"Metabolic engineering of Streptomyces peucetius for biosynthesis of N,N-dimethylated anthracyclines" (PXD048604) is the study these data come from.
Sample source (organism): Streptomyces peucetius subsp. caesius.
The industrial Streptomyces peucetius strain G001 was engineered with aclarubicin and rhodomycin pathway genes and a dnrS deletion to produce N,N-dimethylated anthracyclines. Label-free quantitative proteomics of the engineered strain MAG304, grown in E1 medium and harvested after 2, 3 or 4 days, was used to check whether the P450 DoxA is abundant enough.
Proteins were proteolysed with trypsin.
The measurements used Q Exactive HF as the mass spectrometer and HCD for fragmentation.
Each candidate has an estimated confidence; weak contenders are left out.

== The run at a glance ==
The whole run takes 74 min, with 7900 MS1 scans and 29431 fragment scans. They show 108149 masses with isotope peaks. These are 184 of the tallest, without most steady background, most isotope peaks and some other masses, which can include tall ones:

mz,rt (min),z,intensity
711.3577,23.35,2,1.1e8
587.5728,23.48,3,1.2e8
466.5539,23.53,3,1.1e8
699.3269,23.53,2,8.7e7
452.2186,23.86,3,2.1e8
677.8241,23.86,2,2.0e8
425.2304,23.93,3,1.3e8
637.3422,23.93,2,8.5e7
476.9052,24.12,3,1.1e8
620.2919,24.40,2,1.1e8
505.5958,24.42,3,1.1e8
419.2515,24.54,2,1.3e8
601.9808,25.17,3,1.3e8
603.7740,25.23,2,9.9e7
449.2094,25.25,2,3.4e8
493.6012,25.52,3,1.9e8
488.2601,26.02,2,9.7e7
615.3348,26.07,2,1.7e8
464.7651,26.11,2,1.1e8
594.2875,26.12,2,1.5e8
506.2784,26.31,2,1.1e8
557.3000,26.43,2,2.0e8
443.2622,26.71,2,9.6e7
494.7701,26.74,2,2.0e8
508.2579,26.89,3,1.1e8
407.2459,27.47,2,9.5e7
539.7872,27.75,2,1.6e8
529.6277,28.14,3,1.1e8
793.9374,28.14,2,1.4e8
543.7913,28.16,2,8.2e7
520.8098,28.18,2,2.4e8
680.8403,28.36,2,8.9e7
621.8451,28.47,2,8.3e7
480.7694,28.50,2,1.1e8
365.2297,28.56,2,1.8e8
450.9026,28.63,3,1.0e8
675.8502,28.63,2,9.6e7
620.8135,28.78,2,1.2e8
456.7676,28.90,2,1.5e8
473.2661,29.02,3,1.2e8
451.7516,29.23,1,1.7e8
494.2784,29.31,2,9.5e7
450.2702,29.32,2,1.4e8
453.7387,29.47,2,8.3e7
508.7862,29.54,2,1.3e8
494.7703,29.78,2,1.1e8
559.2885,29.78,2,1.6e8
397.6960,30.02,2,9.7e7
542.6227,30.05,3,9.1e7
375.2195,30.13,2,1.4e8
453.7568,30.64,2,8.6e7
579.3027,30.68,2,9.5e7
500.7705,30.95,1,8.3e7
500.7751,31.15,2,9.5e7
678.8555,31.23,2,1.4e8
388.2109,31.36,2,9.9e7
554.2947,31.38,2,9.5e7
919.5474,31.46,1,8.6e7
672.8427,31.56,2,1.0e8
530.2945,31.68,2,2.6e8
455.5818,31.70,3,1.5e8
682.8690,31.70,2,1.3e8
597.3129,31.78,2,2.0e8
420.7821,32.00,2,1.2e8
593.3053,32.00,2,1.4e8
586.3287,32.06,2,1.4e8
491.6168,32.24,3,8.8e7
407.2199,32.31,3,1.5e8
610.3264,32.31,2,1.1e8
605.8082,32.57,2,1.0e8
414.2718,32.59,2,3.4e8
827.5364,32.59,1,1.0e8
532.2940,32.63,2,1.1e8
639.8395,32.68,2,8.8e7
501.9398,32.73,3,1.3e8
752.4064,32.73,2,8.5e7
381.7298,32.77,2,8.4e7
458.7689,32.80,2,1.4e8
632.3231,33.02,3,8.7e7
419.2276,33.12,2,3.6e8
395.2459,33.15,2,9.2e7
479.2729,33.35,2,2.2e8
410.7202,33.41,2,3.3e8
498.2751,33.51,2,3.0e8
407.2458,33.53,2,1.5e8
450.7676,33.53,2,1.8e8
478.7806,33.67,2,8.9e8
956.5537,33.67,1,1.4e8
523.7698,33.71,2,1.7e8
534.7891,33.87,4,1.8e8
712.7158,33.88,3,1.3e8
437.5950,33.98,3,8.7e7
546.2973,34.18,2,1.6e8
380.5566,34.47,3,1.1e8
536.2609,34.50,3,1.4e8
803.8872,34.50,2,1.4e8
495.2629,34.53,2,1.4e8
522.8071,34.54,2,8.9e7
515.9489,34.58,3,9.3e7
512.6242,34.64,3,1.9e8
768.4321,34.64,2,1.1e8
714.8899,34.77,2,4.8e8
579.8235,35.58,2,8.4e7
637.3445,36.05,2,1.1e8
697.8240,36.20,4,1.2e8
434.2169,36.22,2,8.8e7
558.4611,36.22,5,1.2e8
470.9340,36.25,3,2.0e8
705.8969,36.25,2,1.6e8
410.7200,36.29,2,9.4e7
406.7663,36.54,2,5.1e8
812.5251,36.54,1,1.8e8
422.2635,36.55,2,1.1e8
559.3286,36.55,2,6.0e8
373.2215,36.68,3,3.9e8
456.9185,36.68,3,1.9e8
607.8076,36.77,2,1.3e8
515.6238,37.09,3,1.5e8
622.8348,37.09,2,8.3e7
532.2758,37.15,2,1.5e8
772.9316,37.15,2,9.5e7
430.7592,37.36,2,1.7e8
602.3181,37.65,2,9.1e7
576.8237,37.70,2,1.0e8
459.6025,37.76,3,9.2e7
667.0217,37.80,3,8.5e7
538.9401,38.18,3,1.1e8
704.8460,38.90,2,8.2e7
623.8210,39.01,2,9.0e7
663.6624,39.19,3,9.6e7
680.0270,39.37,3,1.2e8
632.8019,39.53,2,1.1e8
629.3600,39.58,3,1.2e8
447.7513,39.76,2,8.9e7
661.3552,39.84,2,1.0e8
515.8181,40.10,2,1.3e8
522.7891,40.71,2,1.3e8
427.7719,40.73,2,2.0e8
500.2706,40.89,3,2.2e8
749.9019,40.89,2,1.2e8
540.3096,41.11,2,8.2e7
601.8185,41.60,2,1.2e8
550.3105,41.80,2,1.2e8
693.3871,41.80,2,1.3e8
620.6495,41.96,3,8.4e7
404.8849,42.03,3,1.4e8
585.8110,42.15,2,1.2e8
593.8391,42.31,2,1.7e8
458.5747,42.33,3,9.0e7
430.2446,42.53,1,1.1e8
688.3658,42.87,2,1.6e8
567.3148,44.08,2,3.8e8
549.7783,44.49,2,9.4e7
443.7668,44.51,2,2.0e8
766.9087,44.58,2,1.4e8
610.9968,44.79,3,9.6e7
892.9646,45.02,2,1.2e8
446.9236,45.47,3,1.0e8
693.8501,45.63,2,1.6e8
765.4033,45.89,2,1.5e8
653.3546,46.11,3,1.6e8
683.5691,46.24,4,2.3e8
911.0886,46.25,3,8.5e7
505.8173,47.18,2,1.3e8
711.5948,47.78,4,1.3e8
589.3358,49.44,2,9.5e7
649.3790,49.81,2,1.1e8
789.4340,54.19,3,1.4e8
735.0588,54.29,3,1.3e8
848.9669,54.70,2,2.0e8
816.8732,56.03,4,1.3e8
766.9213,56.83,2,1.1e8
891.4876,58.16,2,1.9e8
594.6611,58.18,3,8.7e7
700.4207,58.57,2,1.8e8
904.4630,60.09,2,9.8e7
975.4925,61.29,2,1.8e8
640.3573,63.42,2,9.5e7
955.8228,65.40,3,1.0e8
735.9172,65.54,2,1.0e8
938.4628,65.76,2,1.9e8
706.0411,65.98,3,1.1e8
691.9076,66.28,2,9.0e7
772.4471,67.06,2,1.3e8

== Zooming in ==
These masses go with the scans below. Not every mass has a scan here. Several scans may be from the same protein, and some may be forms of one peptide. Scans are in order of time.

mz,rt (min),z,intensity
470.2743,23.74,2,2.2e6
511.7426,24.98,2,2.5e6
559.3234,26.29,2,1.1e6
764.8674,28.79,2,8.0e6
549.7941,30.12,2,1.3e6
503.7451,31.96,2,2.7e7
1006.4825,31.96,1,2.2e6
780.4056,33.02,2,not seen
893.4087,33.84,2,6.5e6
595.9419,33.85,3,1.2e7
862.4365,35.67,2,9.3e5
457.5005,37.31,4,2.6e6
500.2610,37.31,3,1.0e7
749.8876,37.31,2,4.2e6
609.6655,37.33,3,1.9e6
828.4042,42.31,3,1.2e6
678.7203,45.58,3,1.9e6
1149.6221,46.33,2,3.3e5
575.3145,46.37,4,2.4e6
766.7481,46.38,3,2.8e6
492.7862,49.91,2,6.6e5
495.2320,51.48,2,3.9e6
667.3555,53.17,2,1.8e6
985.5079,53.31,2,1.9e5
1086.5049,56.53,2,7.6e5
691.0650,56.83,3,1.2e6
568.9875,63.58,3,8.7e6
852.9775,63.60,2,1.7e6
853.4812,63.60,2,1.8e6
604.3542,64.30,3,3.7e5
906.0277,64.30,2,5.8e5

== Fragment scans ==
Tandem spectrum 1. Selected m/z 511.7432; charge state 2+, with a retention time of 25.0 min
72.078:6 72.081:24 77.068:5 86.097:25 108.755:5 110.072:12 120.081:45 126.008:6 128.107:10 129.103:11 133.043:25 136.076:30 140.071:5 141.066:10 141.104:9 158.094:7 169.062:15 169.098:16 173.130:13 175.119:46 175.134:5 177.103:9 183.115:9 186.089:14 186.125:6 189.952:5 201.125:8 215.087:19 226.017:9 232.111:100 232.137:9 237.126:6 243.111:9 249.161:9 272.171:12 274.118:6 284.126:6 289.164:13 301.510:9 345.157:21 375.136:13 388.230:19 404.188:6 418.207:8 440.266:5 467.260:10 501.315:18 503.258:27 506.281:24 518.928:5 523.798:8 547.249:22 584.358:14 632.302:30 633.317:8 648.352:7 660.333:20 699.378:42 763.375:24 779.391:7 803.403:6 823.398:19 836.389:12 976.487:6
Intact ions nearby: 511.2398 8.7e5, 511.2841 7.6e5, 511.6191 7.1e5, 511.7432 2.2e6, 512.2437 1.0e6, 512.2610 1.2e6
Assignments:
mz,ion
175.119,y1
289.164,y2
388.230,y3
501.315,y4
648.352,y5
763.375,y6
375.136,b3
158.094,y1-NH3
699.378,y6-CH4SO
133.043,a1
232.111,a2
72.081,Imm-V
86.097,Imm-L/I
Proposed sequence: C(cam)VDM(ox)IVNR [0.99]
Probably mixed in: VTYIEGEGR, charge 2, m/z 512.26; its peaks: b2 201.125, y4 418.207, y5 547.249, y6 660.333, y7 823.398

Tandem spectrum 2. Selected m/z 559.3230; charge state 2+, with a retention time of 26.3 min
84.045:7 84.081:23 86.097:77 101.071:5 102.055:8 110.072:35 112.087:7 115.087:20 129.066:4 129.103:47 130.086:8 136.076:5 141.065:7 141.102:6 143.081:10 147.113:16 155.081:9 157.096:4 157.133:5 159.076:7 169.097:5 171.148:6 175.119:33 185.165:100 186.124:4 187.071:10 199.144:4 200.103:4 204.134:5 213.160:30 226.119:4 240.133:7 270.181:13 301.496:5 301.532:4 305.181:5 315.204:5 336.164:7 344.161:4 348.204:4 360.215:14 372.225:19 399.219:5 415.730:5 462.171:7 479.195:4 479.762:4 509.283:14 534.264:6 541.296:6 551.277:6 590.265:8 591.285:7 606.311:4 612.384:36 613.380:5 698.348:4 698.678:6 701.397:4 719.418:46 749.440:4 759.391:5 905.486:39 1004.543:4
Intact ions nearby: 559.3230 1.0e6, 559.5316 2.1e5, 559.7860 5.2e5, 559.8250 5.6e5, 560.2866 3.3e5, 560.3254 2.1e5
Assignments:
mz,ion
147.113,y1
315.204,y3
372.225,y4
509.283,y5
719.418,y7
360.215,y7^2
905.486,y9
1004.543,y10
213.160,b2
270.181,b3
399.219,b4
129.103,y1-H2O
130.086,y1-NH3
415.730,y8-H2O^2
185.165,a2
141.102,int. PA-CO
155.081,int. GP
157.096,int. VG
159.076,int. GE-CO
169.097,int. PA
187.071,int. GE
226.119,int. GPA
348.204,int. PLH
84.045,Imm-E-H2O
84.081,Imm-K-NH3
86.097,Imm-L/I
102.055,Imm-E
110.072,Imm-H
Proposed sequence: LVGEPLHGPAK [0.99]

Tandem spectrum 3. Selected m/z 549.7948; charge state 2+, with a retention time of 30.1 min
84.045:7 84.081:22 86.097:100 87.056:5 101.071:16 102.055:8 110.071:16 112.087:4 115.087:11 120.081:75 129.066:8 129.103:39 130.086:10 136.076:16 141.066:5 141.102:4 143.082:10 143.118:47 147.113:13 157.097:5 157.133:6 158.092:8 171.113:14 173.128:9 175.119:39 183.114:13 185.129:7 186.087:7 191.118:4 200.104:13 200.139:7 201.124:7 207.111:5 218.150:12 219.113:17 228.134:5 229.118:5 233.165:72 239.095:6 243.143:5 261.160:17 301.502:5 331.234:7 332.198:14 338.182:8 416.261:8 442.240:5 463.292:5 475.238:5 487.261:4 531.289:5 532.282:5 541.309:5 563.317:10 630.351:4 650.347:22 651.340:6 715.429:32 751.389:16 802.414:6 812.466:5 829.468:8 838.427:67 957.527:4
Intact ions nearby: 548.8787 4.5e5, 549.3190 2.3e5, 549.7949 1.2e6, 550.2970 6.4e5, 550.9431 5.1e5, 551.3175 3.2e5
Assignments:
mz,ion
175.119,y1
563.317,y5
650.347,y6
751.389,y7
838.427,y8
261.160,b2
158.092,y1-NH3
233.165,a2
173.128,int. TV-CO
183.114,int. TV-H2O
201.124,int. TV
86.097,Imm-L/I
112.087,Imm-R-NH3
120.081,Imm-F
Proposed sequence: LFSTSSTTVR [0.99]

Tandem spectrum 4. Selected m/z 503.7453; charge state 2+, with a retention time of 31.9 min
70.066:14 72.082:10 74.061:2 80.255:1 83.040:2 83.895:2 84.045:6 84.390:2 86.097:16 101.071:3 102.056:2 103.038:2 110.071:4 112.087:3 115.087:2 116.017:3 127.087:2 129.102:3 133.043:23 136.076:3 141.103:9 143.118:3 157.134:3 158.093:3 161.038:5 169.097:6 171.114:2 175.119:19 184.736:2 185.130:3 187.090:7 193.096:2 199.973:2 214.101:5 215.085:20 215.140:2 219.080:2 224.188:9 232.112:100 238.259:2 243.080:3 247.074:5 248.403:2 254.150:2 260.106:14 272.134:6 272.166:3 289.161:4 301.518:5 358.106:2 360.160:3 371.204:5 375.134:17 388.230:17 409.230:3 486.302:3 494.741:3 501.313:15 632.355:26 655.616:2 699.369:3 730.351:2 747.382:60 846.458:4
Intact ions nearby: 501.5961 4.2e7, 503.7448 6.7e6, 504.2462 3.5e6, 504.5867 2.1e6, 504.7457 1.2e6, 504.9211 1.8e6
Against scan 1, the neutral mass is about 16.00 Da lighter. The peaks in common include that scan's b3, y1, y2, y3 and y4. Shifted by that mass: that scan's y5 to 632.355, y6 to 747.382.
Assignments:
mz,ion
175.119,y1
289.161,y2
388.230,y3
501.313,y4
632.355,y5
747.382,y6
846.458,y7
260.106,b2
375.134,b3
158.093,y1-NH3
272.134,y2-NH3
371.204,y3-NH3
730.351,y6-NH3
133.043,a1
232.112,a2
494.741,precursor-H2O^2
219.080,int. DM-CO
247.074,int. DM
360.160,int. DMI
72.082,Imm-V
86.097,Imm-L/I
112.087,Imm-R-NH3
Proposed sequence: C(cam)VDMIVNR [0.99]

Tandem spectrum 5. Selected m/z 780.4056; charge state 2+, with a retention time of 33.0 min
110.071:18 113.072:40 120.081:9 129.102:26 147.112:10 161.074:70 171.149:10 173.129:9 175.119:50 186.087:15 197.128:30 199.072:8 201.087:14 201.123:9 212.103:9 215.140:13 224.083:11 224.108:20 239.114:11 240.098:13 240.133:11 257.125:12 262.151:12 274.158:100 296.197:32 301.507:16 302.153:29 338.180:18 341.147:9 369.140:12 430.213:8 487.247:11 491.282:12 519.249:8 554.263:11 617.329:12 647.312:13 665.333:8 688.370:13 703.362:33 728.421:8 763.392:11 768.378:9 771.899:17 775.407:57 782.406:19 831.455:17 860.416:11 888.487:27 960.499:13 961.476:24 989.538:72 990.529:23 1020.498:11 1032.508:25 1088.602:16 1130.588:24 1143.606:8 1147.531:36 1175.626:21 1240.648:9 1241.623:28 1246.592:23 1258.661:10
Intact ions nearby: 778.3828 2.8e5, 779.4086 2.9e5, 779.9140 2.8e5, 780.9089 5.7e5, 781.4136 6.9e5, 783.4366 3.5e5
Assignments:
mz,ion
175.119,y1
262.151,y2
519.249,y4
647.312,y5
860.416,y7
961.476,y8
1032.508,y9
1147.531,y10
1246.592,y11
215.140,b2
197.128,b2-H2O
296.197,b3-H2O
771.899,precursor-NH3^2
Proposed sequence: LTVVDATNVQQESR [0.99]

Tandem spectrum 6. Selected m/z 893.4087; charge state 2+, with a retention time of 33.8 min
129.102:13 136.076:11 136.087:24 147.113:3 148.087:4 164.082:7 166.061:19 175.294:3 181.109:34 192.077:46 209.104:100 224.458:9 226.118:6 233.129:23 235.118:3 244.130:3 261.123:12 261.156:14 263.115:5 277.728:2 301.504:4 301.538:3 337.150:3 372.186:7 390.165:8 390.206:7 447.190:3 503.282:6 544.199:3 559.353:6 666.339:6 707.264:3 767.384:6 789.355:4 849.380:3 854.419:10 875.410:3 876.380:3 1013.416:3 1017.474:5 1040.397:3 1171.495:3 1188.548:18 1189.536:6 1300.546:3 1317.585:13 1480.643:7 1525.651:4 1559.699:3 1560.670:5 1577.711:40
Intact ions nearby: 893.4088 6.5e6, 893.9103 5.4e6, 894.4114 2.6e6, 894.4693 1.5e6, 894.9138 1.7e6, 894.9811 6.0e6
Assignments:
mz,ion
147.113,y1
261.156,y2
503.282,y4
666.339,y5
767.384,y6
854.419,y7
1017.474,y8
1188.548,y10
1317.585,y11
1480.643,y12
1577.711,y13
789.355,y13^2
209.104,b2
1525.651,b13
129.102,y1-H2O
244.130,y2-NH3
372.186,y3-H2O
1300.546,y11-NH3
1559.699,y13-H2O
1560.670,y13-NH3
849.380,y14-NH3^2
181.109,a2
233.129,int. PY-CO
235.118,int. HP
261.123,int. PY
390.165,int. PYE
136.076,Imm-Y
Proposed sequence: AHPYEGNYSTYLENK [0.99]

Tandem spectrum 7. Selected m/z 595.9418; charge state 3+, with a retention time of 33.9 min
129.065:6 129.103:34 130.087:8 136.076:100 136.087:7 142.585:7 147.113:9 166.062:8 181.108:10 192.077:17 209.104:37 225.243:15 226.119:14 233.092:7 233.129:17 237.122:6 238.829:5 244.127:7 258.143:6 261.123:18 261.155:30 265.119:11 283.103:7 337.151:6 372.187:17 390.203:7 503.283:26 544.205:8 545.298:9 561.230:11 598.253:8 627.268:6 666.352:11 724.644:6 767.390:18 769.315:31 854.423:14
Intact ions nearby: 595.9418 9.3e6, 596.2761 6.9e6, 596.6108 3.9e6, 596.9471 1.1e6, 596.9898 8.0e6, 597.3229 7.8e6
Same neutral mass as scan 6, at another charge and at about the same time. Recurring here: that scan's b2, y1, y2, y4, y5, y6 and y7.
Assignments:
mz,ion
147.113,y1
261.155,y2
390.203,y3
503.283,y4
666.352,y5
767.390,y6
854.423,y7
209.104,b2
598.253,b5
769.315,b7
129.103,y1-H2O
130.087,y1-NH3
244.127,y2-NH3
372.187,y3-H2O
181.108,a2
233.129,int. PY-CO
237.122,int. TY-CO
261.123,int. PY
265.119,int. TY
561.230,int. PYEGN
136.076,Imm-Y
Proposed sequence: AHPYEGNYSTYLENK [0.99]

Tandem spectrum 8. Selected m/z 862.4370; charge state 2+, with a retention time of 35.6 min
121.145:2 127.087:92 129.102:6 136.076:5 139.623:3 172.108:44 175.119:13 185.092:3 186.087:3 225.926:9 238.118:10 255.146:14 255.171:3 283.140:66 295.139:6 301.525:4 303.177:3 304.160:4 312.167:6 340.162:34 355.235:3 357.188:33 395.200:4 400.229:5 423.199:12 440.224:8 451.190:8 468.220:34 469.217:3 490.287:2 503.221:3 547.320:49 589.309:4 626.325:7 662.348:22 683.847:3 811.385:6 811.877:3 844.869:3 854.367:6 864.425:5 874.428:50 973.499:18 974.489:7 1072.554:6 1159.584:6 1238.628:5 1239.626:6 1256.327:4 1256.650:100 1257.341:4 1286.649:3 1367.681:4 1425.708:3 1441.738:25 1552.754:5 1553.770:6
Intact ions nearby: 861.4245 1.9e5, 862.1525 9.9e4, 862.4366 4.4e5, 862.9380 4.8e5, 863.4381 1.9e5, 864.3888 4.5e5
Assignments:
mz,ion
175.119,y1
547.320,y5
662.348,y6
874.428,y8
973.499,y9
1256.650,y12
1441.738,y14
283.140,b2
340.162,b3
468.220,b4
1238.628,y12-H2O
1239.626,y12-NH3
1367.681,y13-NH3
683.847,y13-H2O^2
1552.754,y15-NH3
451.190,b4-NH3
127.087,a1
255.146,a2
312.167,a3
440.224,a4
185.092,int. PS
186.087,int. QG
1553.770,y15-NH3 isotope
Proposed sequence: (cam)-PQGQPSVVPDDGLTTR [0.75]

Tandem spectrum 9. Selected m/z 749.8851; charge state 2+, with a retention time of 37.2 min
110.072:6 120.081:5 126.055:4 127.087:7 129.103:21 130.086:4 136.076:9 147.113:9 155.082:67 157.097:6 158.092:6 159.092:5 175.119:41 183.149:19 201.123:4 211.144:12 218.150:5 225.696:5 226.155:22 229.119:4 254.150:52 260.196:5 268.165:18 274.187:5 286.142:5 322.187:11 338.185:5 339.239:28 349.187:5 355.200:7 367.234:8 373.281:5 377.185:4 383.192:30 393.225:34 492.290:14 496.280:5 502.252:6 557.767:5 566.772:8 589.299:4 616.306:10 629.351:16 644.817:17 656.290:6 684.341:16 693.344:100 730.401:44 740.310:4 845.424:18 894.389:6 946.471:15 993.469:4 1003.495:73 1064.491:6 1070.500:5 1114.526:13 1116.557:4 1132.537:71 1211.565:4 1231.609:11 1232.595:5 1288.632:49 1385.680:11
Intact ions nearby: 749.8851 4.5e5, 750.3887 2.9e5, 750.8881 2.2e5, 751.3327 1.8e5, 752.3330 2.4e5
Assignments:
mz,ion
175.119,y1
322.187,y2
393.225,y3
492.290,y4
629.351,y5
730.401,y6
845.424,y7
946.471,y8
1003.495,y9
502.252,y9^2
1132.537,y10
566.772,y10^2
1231.609,y11
616.306,y11^2
1288.632,y12
644.817,y12^2
1385.680,y13
693.344,y13^2
211.144,b2
268.165,b3
367.234,b4
496.280,b5
589.299,b12^2
158.092,y1-NH3
1114.526,y10-H2O
557.767,y10-H2O^2
684.341,y13-H2O^2
183.149,a2
339.239,a4
127.087,int. PG-CO
129.103,int. GV-CO
155.082,int. PG
157.097,int. GV
201.123,int. VE-CO
229.119,int. VE
254.150,int. PGV
286.142,int. GVE
383.192,int. PGVE
110.072,Imm-H
120.081,Imm-F
Proposed sequence: IPGVEGTDTHVAFR [0.99]

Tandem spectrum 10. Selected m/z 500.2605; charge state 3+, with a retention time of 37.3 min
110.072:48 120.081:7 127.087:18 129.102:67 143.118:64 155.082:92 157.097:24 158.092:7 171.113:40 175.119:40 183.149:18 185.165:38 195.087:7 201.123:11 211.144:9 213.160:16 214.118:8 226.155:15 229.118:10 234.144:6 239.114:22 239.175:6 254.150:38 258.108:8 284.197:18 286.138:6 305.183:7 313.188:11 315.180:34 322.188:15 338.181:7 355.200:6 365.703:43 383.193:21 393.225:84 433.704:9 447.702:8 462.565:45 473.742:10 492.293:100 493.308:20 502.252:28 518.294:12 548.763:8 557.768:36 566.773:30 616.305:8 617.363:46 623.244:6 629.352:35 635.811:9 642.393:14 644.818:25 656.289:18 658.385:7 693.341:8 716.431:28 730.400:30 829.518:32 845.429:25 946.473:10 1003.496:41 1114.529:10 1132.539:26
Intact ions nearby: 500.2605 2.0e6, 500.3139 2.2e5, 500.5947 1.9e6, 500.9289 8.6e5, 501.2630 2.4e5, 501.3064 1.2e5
The same neutral mass as scan 9, in a different charge state and at about the same time. The peaks in common include that scan's y8, y9, y9^2, y10, y10^2, y11^2, y12^2 and y13^2.
Assignments:
mz,ion
175.119,y1
322.188,y2
393.225,y3
492.293,y4
629.352,y5
315.180,y5^2
730.400,y6
365.703,y6^2
845.429,y7
946.473,y8
473.742,y8^2
1003.496,y9
502.252,y9^2
1132.539,y10
566.773,y10^2
616.305,y11^2
644.818,y12^2
693.341,y13^2
462.565,y13^3
211.144,b2
158.092,y1-NH3
1114.529,y10-H2O
557.768,y10-H2O^2
635.811,y12-H2O^2
183.149,a2
127.087,int. PG-CO
129.102,int. GV-CO
155.082,int. PG
157.097,int. GV
201.123,int. VE-CO
229.118,int. VE
239.114,int. TH
254.150,int. PGV
286.138,int. GVE
338.181,int. THV
383.193,int. PGVE
110.072,Imm-H
120.081,Imm-F
Proposed sequence: IPGVEGTDTHVAFR [0.99]
Probably mixed in: AVLVVNVASK, charge 2, m/z 500.32; its peaks: b2 171.113, y2 234.144, b3 284.197, y3 305.183, y5 518.294, y6 617.363, y7 716.431, y8 829.518

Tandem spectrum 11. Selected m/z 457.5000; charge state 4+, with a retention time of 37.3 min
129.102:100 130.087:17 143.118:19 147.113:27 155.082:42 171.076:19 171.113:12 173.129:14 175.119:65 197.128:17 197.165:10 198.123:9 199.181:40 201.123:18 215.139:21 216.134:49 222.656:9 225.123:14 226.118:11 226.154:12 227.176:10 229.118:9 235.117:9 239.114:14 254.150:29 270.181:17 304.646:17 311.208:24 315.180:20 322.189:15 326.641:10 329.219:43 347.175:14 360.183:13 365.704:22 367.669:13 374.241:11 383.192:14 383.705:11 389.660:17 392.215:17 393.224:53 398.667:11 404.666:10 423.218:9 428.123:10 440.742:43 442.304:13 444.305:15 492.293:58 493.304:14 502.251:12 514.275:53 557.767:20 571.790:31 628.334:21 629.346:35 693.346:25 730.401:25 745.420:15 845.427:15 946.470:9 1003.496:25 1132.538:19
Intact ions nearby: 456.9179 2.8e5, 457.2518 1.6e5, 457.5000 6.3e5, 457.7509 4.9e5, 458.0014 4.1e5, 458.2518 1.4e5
Relative to scan 10, this peptide measures about 328.21 Da heavier. Recurring here: scan 10's y6, y6^2, y7, y8, y9, y9^2, y10 and y13^2.
Assignments:
mz,ion
175.119,y1
322.189,y2
393.224,y3
492.293,y4
629.346,y5
315.180,y5^2
730.401,y6
365.704,y6^2
845.427,y7
423.218,y7^2
946.470,y8
1003.496,y9
502.251,y9^2
1132.538,y10
693.346,y13^2
201.123,b2
329.219,b3
442.304,b4
270.181,b5^2
557.767,y10-H2O^2
311.208,b3-H2O
173.129,a2
254.150,int. PGV
383.192,int. PGVE
Proposed sequence: ISKIPGVEGTDTHVAFR [0.99]

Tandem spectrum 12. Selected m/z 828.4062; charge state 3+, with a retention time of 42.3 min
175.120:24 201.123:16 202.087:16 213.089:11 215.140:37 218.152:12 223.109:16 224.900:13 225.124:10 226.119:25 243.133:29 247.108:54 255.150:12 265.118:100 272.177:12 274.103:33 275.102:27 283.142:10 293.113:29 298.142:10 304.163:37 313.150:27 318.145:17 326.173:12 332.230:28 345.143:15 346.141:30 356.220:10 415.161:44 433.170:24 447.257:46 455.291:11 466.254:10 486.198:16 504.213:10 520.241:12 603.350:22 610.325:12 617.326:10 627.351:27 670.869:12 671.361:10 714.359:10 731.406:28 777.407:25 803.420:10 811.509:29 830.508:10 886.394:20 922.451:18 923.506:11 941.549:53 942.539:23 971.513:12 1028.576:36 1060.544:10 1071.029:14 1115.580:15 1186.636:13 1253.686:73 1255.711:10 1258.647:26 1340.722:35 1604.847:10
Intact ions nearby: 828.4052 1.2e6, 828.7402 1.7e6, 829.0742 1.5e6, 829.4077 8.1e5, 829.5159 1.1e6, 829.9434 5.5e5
Assignments:
mz,ion
332.230,y3
447.257,y4
603.350,y6
731.406,y8
941.549,y10
1028.576,y11
1253.686,y13
627.351,y13^2
1340.722,y14
670.869,y14^2
1604.847,y16
1060.544,y21^2
293.113,b2
275.102,b2-H2O
346.141,b3-H2O
433.170,b4-H2O
504.213,b5-H2O
265.118,a2
215.140,int. IE-CO
225.124,int. IE-H2O
226.119,int. PQ
243.133,int. IE
274.103,int. SAD
313.150,int. SPQ
345.143,int. ASAD
Proposed sequence: EYASADIETYSPQSPLGAGVN(deam)GKK [0.90]

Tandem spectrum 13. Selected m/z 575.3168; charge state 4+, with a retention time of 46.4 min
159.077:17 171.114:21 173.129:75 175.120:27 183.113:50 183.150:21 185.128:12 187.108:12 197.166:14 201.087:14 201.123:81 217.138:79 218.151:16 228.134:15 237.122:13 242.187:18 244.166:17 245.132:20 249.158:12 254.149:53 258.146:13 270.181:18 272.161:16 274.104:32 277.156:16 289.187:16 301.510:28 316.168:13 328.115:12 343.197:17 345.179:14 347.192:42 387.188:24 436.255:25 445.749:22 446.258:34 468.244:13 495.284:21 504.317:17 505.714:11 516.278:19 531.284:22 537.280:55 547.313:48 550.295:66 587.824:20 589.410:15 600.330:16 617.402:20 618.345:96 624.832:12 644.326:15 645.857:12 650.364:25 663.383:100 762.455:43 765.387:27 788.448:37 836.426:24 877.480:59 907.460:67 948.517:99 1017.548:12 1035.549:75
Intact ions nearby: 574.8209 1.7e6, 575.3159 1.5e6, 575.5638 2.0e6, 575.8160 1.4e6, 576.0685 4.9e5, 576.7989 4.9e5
Assignments:
mz,ion
347.192,y3
446.258,y4
547.313,y5
618.345,y6
788.448,y8
504.317,b4
617.402,b5
258.146,y2-H2O
600.330,y6-H2O
589.410,a5
Proposed sequence: KVYLIDDKTDYGVGLATVAEK [0.90]

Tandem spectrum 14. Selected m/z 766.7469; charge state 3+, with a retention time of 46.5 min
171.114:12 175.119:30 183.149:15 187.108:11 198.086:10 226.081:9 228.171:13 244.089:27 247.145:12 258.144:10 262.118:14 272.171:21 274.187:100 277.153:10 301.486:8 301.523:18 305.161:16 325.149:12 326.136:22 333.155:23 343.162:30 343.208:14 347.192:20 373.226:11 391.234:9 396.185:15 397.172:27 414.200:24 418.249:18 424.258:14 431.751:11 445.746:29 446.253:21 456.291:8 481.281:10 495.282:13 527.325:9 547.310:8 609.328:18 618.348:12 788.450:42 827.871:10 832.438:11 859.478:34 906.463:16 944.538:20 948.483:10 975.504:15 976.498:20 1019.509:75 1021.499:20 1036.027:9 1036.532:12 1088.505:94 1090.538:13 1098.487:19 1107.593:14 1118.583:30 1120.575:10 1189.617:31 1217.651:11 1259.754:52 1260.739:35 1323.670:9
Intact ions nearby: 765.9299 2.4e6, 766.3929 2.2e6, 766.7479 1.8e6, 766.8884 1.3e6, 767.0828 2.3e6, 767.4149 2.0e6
Same neutral mass as scan 13, at another charge and at about the same time. Shared peaks include that scan's y3, y4, y5, y6 and y8.
Assignments:
mz,ion
347.192,y3
446.253,y4
547.310,y5
618.348,y6
788.450,y8
944.538,y10
1107.593,y11
1323.670,y13
1036.027,y19^2
228.171,b2
391.234,b3
258.144,y2-H2O
373.226,b3-H2O
832.438,b15-NH3^2
1036.532,y19^2 isotope
Proposed sequence: KVYLIDDKTDYGVGLATVAEK [0.99]

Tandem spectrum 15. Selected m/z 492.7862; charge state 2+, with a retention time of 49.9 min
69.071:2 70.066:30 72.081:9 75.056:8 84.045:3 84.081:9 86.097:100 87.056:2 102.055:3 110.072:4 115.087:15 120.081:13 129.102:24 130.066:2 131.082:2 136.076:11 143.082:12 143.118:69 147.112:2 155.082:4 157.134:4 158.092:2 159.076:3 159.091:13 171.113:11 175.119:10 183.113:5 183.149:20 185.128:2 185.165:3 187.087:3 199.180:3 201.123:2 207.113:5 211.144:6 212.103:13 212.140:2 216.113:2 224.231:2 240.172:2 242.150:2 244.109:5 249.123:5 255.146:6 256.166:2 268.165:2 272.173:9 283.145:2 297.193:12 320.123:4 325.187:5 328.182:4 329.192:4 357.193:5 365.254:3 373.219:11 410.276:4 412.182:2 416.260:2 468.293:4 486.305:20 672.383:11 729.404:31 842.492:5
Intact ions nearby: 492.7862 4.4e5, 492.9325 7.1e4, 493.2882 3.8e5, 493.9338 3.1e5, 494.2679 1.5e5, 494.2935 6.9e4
Assignments:
mz,ion
175.119,y1
272.173,y2
373.219,y3
486.305,y4
672.383,y5
729.404,y6
842.492,y7
143.082,b2
256.166,b3
158.092,y1-NH3
255.146,y2-NH3
468.293,y4-H2O
328.182,y5-NH3^2
115.087,a2
143.118,int. LG-CO
157.134,int. AL-CO
171.113,int. LG
185.128,int. AL
216.113,int. GW-CO
242.150,int. ALG
244.109,int. GW
357.193,int. LGW
70.066,Imm-P
86.097,Imm-L/I
159.091,Imm-W
Proposed sequence: AALGWLTPR [0.99]

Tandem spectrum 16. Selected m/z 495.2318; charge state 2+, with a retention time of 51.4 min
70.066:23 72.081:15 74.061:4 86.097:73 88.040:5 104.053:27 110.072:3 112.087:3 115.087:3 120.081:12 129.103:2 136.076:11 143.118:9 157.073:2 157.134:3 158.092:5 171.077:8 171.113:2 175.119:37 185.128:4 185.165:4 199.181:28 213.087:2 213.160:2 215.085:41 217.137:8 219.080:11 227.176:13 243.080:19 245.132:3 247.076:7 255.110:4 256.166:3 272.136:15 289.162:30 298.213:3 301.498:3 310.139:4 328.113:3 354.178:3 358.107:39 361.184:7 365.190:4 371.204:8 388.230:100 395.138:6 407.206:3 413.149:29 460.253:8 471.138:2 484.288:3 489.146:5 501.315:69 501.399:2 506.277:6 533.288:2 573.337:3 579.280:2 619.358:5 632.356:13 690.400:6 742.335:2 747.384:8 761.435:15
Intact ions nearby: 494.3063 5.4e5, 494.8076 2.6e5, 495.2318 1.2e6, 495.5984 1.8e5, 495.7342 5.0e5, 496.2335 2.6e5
Against scan 4, the neutral mass is about 17.03 Da lighter. The peaks in common include scan 4's y1, y2, y3, y4, y5 and y6. Moved by the same mass: scan 4's b2 to 243.080, b3 to 358.107.
Assignments:
mz,ion
175.119,y1
289.162,y2
388.230,y3
501.315,y4
632.356,y5
747.384,y6
243.080,b2
358.107,b3
489.146,b4
158.092,y1-NH3
272.136,y2-NH3
371.204,y3-NH3
484.288,y4-NH3
365.190,y6-H2O^2
471.138,b4-H2O
215.085,a2
185.165,int. IV-CO
213.160,int. IV
217.137,int. MI-CO
219.080,int. DM-CO
245.132,int. MI
247.076,int. DM
72.081,Imm-V
86.097,Imm-L/I
88.040,Imm-D
104.053,Imm-M
112.087,Imm-R-NH3
Proposed sequence: C(pyrocam)VDMIVNR [0.75]

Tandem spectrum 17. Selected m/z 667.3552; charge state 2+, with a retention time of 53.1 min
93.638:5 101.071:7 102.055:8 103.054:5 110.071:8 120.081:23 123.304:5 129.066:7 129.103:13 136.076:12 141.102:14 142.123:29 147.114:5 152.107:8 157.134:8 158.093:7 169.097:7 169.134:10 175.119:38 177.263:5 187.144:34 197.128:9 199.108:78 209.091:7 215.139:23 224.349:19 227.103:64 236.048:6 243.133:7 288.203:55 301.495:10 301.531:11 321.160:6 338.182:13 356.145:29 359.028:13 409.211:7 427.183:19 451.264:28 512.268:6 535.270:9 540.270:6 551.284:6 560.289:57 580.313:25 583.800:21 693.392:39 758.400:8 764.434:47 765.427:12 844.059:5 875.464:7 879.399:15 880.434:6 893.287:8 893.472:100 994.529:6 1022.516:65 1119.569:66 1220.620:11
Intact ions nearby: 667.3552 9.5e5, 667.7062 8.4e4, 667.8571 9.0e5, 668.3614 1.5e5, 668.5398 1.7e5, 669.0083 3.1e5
Assignments:
mz,ion
175.119,y1
338.182,y2
451.264,y3
580.313,y4
693.392,y5
764.434,y6
893.472,y7
1022.516,y8
1119.569,y9
560.289,y9^2
1220.620,y10
215.139,b2
158.093,y1-NH3
321.160,y2-NH3
875.464,y7-H2O
551.284,y9-H2O^2
197.128,b2-H2O
187.144,a2
199.108,int. TP
209.091,int. PE-H2O
227.103,int. PE
243.133,int. LE
356.145,int. PEE
427.183,int. PEEA
540.270,int. PEEAL
102.055,Imm-E
136.076,Imm-Y
Proposed sequence: ITPEEALELYR [0.99]

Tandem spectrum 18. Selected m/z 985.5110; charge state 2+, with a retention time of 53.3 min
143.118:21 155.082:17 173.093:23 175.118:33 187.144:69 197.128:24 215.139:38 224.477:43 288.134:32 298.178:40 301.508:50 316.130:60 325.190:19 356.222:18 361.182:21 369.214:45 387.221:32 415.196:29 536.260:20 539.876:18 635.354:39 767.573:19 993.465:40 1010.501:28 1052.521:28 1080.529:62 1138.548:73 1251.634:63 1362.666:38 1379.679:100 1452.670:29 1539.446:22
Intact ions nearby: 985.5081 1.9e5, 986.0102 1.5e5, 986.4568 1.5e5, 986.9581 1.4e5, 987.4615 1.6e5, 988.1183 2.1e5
Assignments: no assignments
Proposed sequence: not identified

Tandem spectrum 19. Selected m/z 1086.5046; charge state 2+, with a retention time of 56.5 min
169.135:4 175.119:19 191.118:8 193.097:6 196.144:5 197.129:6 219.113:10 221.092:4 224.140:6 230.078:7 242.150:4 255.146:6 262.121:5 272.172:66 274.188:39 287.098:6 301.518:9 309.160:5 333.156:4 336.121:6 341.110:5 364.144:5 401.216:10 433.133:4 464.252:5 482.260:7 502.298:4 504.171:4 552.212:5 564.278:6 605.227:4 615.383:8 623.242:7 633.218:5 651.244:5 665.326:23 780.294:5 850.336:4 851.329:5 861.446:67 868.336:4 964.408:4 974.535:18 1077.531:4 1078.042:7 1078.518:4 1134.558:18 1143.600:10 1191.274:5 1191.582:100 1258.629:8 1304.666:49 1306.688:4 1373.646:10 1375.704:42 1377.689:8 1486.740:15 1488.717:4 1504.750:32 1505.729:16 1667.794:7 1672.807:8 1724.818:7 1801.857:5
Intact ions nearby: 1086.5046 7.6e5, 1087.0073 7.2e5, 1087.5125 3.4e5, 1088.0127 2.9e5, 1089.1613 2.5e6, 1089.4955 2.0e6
Assignments:
mz,ion
175.119,y1
272.172,y2
401.216,y3
564.278,y4
665.326,y5
861.446,y7
974.535,y8
1134.558,y9
1191.582,y10
1304.666,y11
1375.704,y12
1504.750,y13
1724.818,y15
219.113,b2
333.156,b3
255.146,y2-NH3
1486.740,y13-H2O
651.244,b6-NH3
850.336,b8-H2O
851.329,b8-NH3
964.408,b9-NH3
191.118,a2
169.135,int. PV-CO
193.097,int. GY-CO
197.129,int. PV
221.092,int. GY
230.078,int. ND
242.150,int. ALG
262.121,int. FN
287.098,int. NDG
336.121,int. DGY
Proposed sequence: AFNDGYEALGC(cam)LPVTYEPR [0.99]

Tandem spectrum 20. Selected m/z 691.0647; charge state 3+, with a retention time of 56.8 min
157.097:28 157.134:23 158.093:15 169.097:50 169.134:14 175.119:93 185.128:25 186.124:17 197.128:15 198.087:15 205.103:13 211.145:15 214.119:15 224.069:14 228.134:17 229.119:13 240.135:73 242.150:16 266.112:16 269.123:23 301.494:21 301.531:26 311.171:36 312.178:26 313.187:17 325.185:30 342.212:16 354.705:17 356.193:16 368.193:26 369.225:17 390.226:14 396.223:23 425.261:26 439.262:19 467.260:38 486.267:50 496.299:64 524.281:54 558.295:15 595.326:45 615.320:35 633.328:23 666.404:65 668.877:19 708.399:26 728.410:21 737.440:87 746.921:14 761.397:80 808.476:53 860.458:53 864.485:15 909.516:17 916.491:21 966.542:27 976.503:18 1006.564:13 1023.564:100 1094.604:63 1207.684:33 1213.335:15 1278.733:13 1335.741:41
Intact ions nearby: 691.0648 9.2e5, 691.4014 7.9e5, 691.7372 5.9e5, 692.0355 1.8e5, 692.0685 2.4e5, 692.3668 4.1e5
Assignments:
mz,ion
175.119,y1
312.178,y2
425.261,y3
496.299,y4
666.404,y6
737.440,y7
369.225,y7^2
808.476,y8
909.516,y9
966.542,y10
1023.564,y11
1094.604,y12
1207.684,y13
1278.733,y14
1335.741,y15
157.097,b2
864.485,b11
158.093,y1-NH3
396.223,y8-NH3^2
157.134,int. AL-CO
169.097,int. PA
185.128,int. AL
211.145,int. IP
214.119,int. AAA
228.134,int. AGV
240.135,int. PAA
242.150,int. GAL
311.171,int. PAAA
313.187,int. GALA
368.193,int. PAAAG
467.260,int. PAAAGV
Proposed sequence: VGIPAAAGVGALAGGTAAAVALHR [0.99]

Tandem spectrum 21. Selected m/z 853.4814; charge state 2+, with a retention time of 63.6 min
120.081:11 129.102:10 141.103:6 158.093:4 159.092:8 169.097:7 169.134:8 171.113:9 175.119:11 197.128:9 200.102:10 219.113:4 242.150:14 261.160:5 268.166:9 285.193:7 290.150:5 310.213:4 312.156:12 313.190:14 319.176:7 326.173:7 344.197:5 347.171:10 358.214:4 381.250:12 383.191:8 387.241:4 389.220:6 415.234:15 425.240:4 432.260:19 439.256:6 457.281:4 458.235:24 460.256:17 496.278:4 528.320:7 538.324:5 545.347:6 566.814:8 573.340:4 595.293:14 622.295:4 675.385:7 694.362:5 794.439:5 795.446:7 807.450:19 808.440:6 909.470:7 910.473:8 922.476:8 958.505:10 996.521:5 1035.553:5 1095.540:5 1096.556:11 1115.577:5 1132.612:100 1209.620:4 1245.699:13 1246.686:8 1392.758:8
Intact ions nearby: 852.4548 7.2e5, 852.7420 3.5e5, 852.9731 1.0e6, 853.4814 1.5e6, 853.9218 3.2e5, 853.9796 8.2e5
Assignments:
mz,ion
175.119,y1
290.150,y2
458.235,y4
595.293,y5
694.362,y6
807.450,y7
922.476,y8
1035.553,y9
1132.612,y10
566.814,y10^2
1245.699,y11
1392.758,y12
171.113,b2
242.150,b3
313.190,b4
460.256,b5
573.340,b6
158.093,y1-NH3
1115.577,y10-NH3
285.193,a4
432.260,a5
545.347,a6
141.103,int. PA-CO
169.097,int. PA
200.102,int. GAA
219.113,int. AF
261.160,int. FL
326.173,int. PLD
347.171,int. GAAF
358.214,int. FLP
439.256,int. LPLD
538.324,int. PLDLV
675.385,int. PLDLVH
120.081,Imm-F
Proposed sequence: LGAAFLPLDLVHPADR at M+1 [0.99]

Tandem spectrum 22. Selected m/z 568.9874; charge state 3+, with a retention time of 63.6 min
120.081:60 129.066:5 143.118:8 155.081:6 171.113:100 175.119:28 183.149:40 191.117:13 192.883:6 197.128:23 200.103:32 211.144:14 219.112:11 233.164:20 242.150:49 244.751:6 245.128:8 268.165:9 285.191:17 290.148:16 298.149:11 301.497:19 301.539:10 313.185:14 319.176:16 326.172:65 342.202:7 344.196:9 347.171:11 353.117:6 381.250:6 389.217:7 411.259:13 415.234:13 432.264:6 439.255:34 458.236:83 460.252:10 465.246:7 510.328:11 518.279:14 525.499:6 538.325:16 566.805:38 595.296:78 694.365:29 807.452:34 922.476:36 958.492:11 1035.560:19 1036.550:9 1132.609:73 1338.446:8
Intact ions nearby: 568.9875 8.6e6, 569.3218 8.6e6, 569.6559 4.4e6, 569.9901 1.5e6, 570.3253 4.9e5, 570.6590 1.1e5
Assignments:
mz,ion
175.119,y1
290.148,y2
458.236,y4
595.296,y5
298.149,y5^2
694.365,y6
807.452,y7
922.476,y8
1035.560,y9
518.279,y9^2
1132.609,y10
566.805,y10^2
171.113,b2
242.150,b3
313.185,b4
460.252,b5
143.118,a2
285.191,a4
432.264,a5
129.066,int. GA
183.149,int. LP-CO
191.117,int. AF-CO
200.103,int. GAA
211.144,int. LP
219.112,int. AF
326.172,int. PLD
342.202,int. LDL
347.171,int. GAAF
439.255,int. LPLD
465.246,int. DLVH
538.325,int. PLDLV
120.081,Imm-F
Proposed sequence: LGAAFLPLDLVHPADR [0.99]

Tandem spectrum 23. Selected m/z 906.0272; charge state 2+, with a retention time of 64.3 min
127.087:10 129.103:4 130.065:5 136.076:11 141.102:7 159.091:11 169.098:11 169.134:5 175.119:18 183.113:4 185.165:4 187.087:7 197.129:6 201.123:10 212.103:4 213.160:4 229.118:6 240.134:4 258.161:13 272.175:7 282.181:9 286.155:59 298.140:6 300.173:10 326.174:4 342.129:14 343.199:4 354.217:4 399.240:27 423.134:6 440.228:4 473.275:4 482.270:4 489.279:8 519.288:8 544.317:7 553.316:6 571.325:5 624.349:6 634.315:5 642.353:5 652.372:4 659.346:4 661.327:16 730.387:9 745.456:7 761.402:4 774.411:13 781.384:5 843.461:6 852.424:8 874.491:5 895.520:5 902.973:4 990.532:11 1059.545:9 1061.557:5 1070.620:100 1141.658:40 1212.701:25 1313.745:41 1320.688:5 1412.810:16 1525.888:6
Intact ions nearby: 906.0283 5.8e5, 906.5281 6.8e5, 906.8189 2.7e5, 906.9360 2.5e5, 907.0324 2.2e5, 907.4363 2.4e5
Assignments:
mz,ion
175.119,y1
745.456,y7
874.491,y8
1070.620,y10
1141.658,y11
571.325,y11^2
1212.701,y12
1313.745,y13
1412.810,y14
1525.888,y15
286.155,b2
399.240,b3
258.161,a2
141.102,int. AP-CO
169.098,int. AP
169.134,int. PV-CO
183.113,int. VT-H2O
185.165,int. LV-CO
197.129,int. PV
201.123,int. VT
213.160,int. LV
229.118,int. VE
240.134,int. AAP
272.175,int. WL-CO
300.173,int. WL
343.199,int. VTAA
159.091,Imm-W
Proposed sequence: VWLVTAAPVETATIIAR [0.99]

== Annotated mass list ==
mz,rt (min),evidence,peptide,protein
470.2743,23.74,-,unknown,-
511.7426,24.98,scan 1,C(cam)VDM(ox)IVNR,-
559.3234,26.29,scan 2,LVGEPLHGPAK,HAD-IB family hydrolase (A0ABY6I9X4)
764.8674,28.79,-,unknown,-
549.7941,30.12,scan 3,LFSTSSTTVR,-
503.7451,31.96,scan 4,C(cam)VDMIVNR,-
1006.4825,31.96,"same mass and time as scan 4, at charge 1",C(cam)VDMIVNR,-
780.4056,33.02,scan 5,LTVVDATNVQQESR,-
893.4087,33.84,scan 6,AHPYEGNYSTYLENK,-
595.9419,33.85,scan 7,AHPYEGNYSTYLENK,-
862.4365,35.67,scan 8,(cam)-PQGQPSVVPDDGLTTR (uncertain),-
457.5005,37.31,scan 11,ISKIPGVEGTDTHVAFR,Lrp/AsnC ligand binding domain-containing protein (A0ABY6I7F6)
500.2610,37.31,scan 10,IPGVEGTDTHVAFR,Lrp/AsnC ligand binding domain-containing protein (A0ABY6I7F6)
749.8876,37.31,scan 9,IPGVEGTDTHVAFR,Lrp/AsnC ligand binding domain-containing protein (A0ABY6I7F6)
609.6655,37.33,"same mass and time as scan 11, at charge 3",ISKIPGVEGTDTHVAFR,Lrp/AsnC ligand binding domain-containing protein (A0ABY6I7F6)
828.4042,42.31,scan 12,EYASADIETYSPQSPLGAGVN(deam)GKK,-
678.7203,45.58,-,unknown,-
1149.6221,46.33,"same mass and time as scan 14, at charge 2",KVYLIDDKTDYGVGLATVAEK,-
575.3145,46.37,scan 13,KVYLIDDKTDYGVGLATVAEK,-
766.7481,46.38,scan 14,KVYLIDDKTDYGVGLATVAEK,-
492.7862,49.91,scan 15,AALGWLTPR,HAD-IB family hydrolase (A0ABY6I9X4)
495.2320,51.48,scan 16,C(pyrocam)VDMIVNR (uncertain),-
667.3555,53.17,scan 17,ITPEEALELYR,-
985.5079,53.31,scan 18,unknown,-
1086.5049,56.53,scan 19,AFNDGYEALGC(cam)LPVTYEPR,-
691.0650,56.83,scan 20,VGIPAAAGVGALAGGTAAAVALHR,HAD-IB family hydrolase (A0ABY6I9X4)
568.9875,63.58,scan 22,LGAAFLPLDLVHPADR,-
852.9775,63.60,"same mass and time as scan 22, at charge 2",LGAAFLPLDLVHPADR,-
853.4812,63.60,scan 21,LGAAFLPLDLVHPADR at M+1,-
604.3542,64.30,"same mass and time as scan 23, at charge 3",VWLVTAAPVETATIIAR,HAD-IB family hydrolase (A0ABY6I9X4)
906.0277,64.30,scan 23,VWLVTAAPVETATIIAR,HAD-IB family hydrolase (A0ABY6I9X4)

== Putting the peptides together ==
- Scans 2, 15, 20 and 23: 4 peptides of HAD-IB family hydrolase (OGH68_20775, A0ABY6I9X4). These scans cover residues 2-10, 169-185, 208-218 and 287-310 of its 313 residues.
- Scans 9, 10 and 11: 2 peptides of Lrp/AsnC ligand binding domain-containing protein (OGH68_09390, A0ABY6I7F6). These scans cover residues 60-76 of its 93 residues.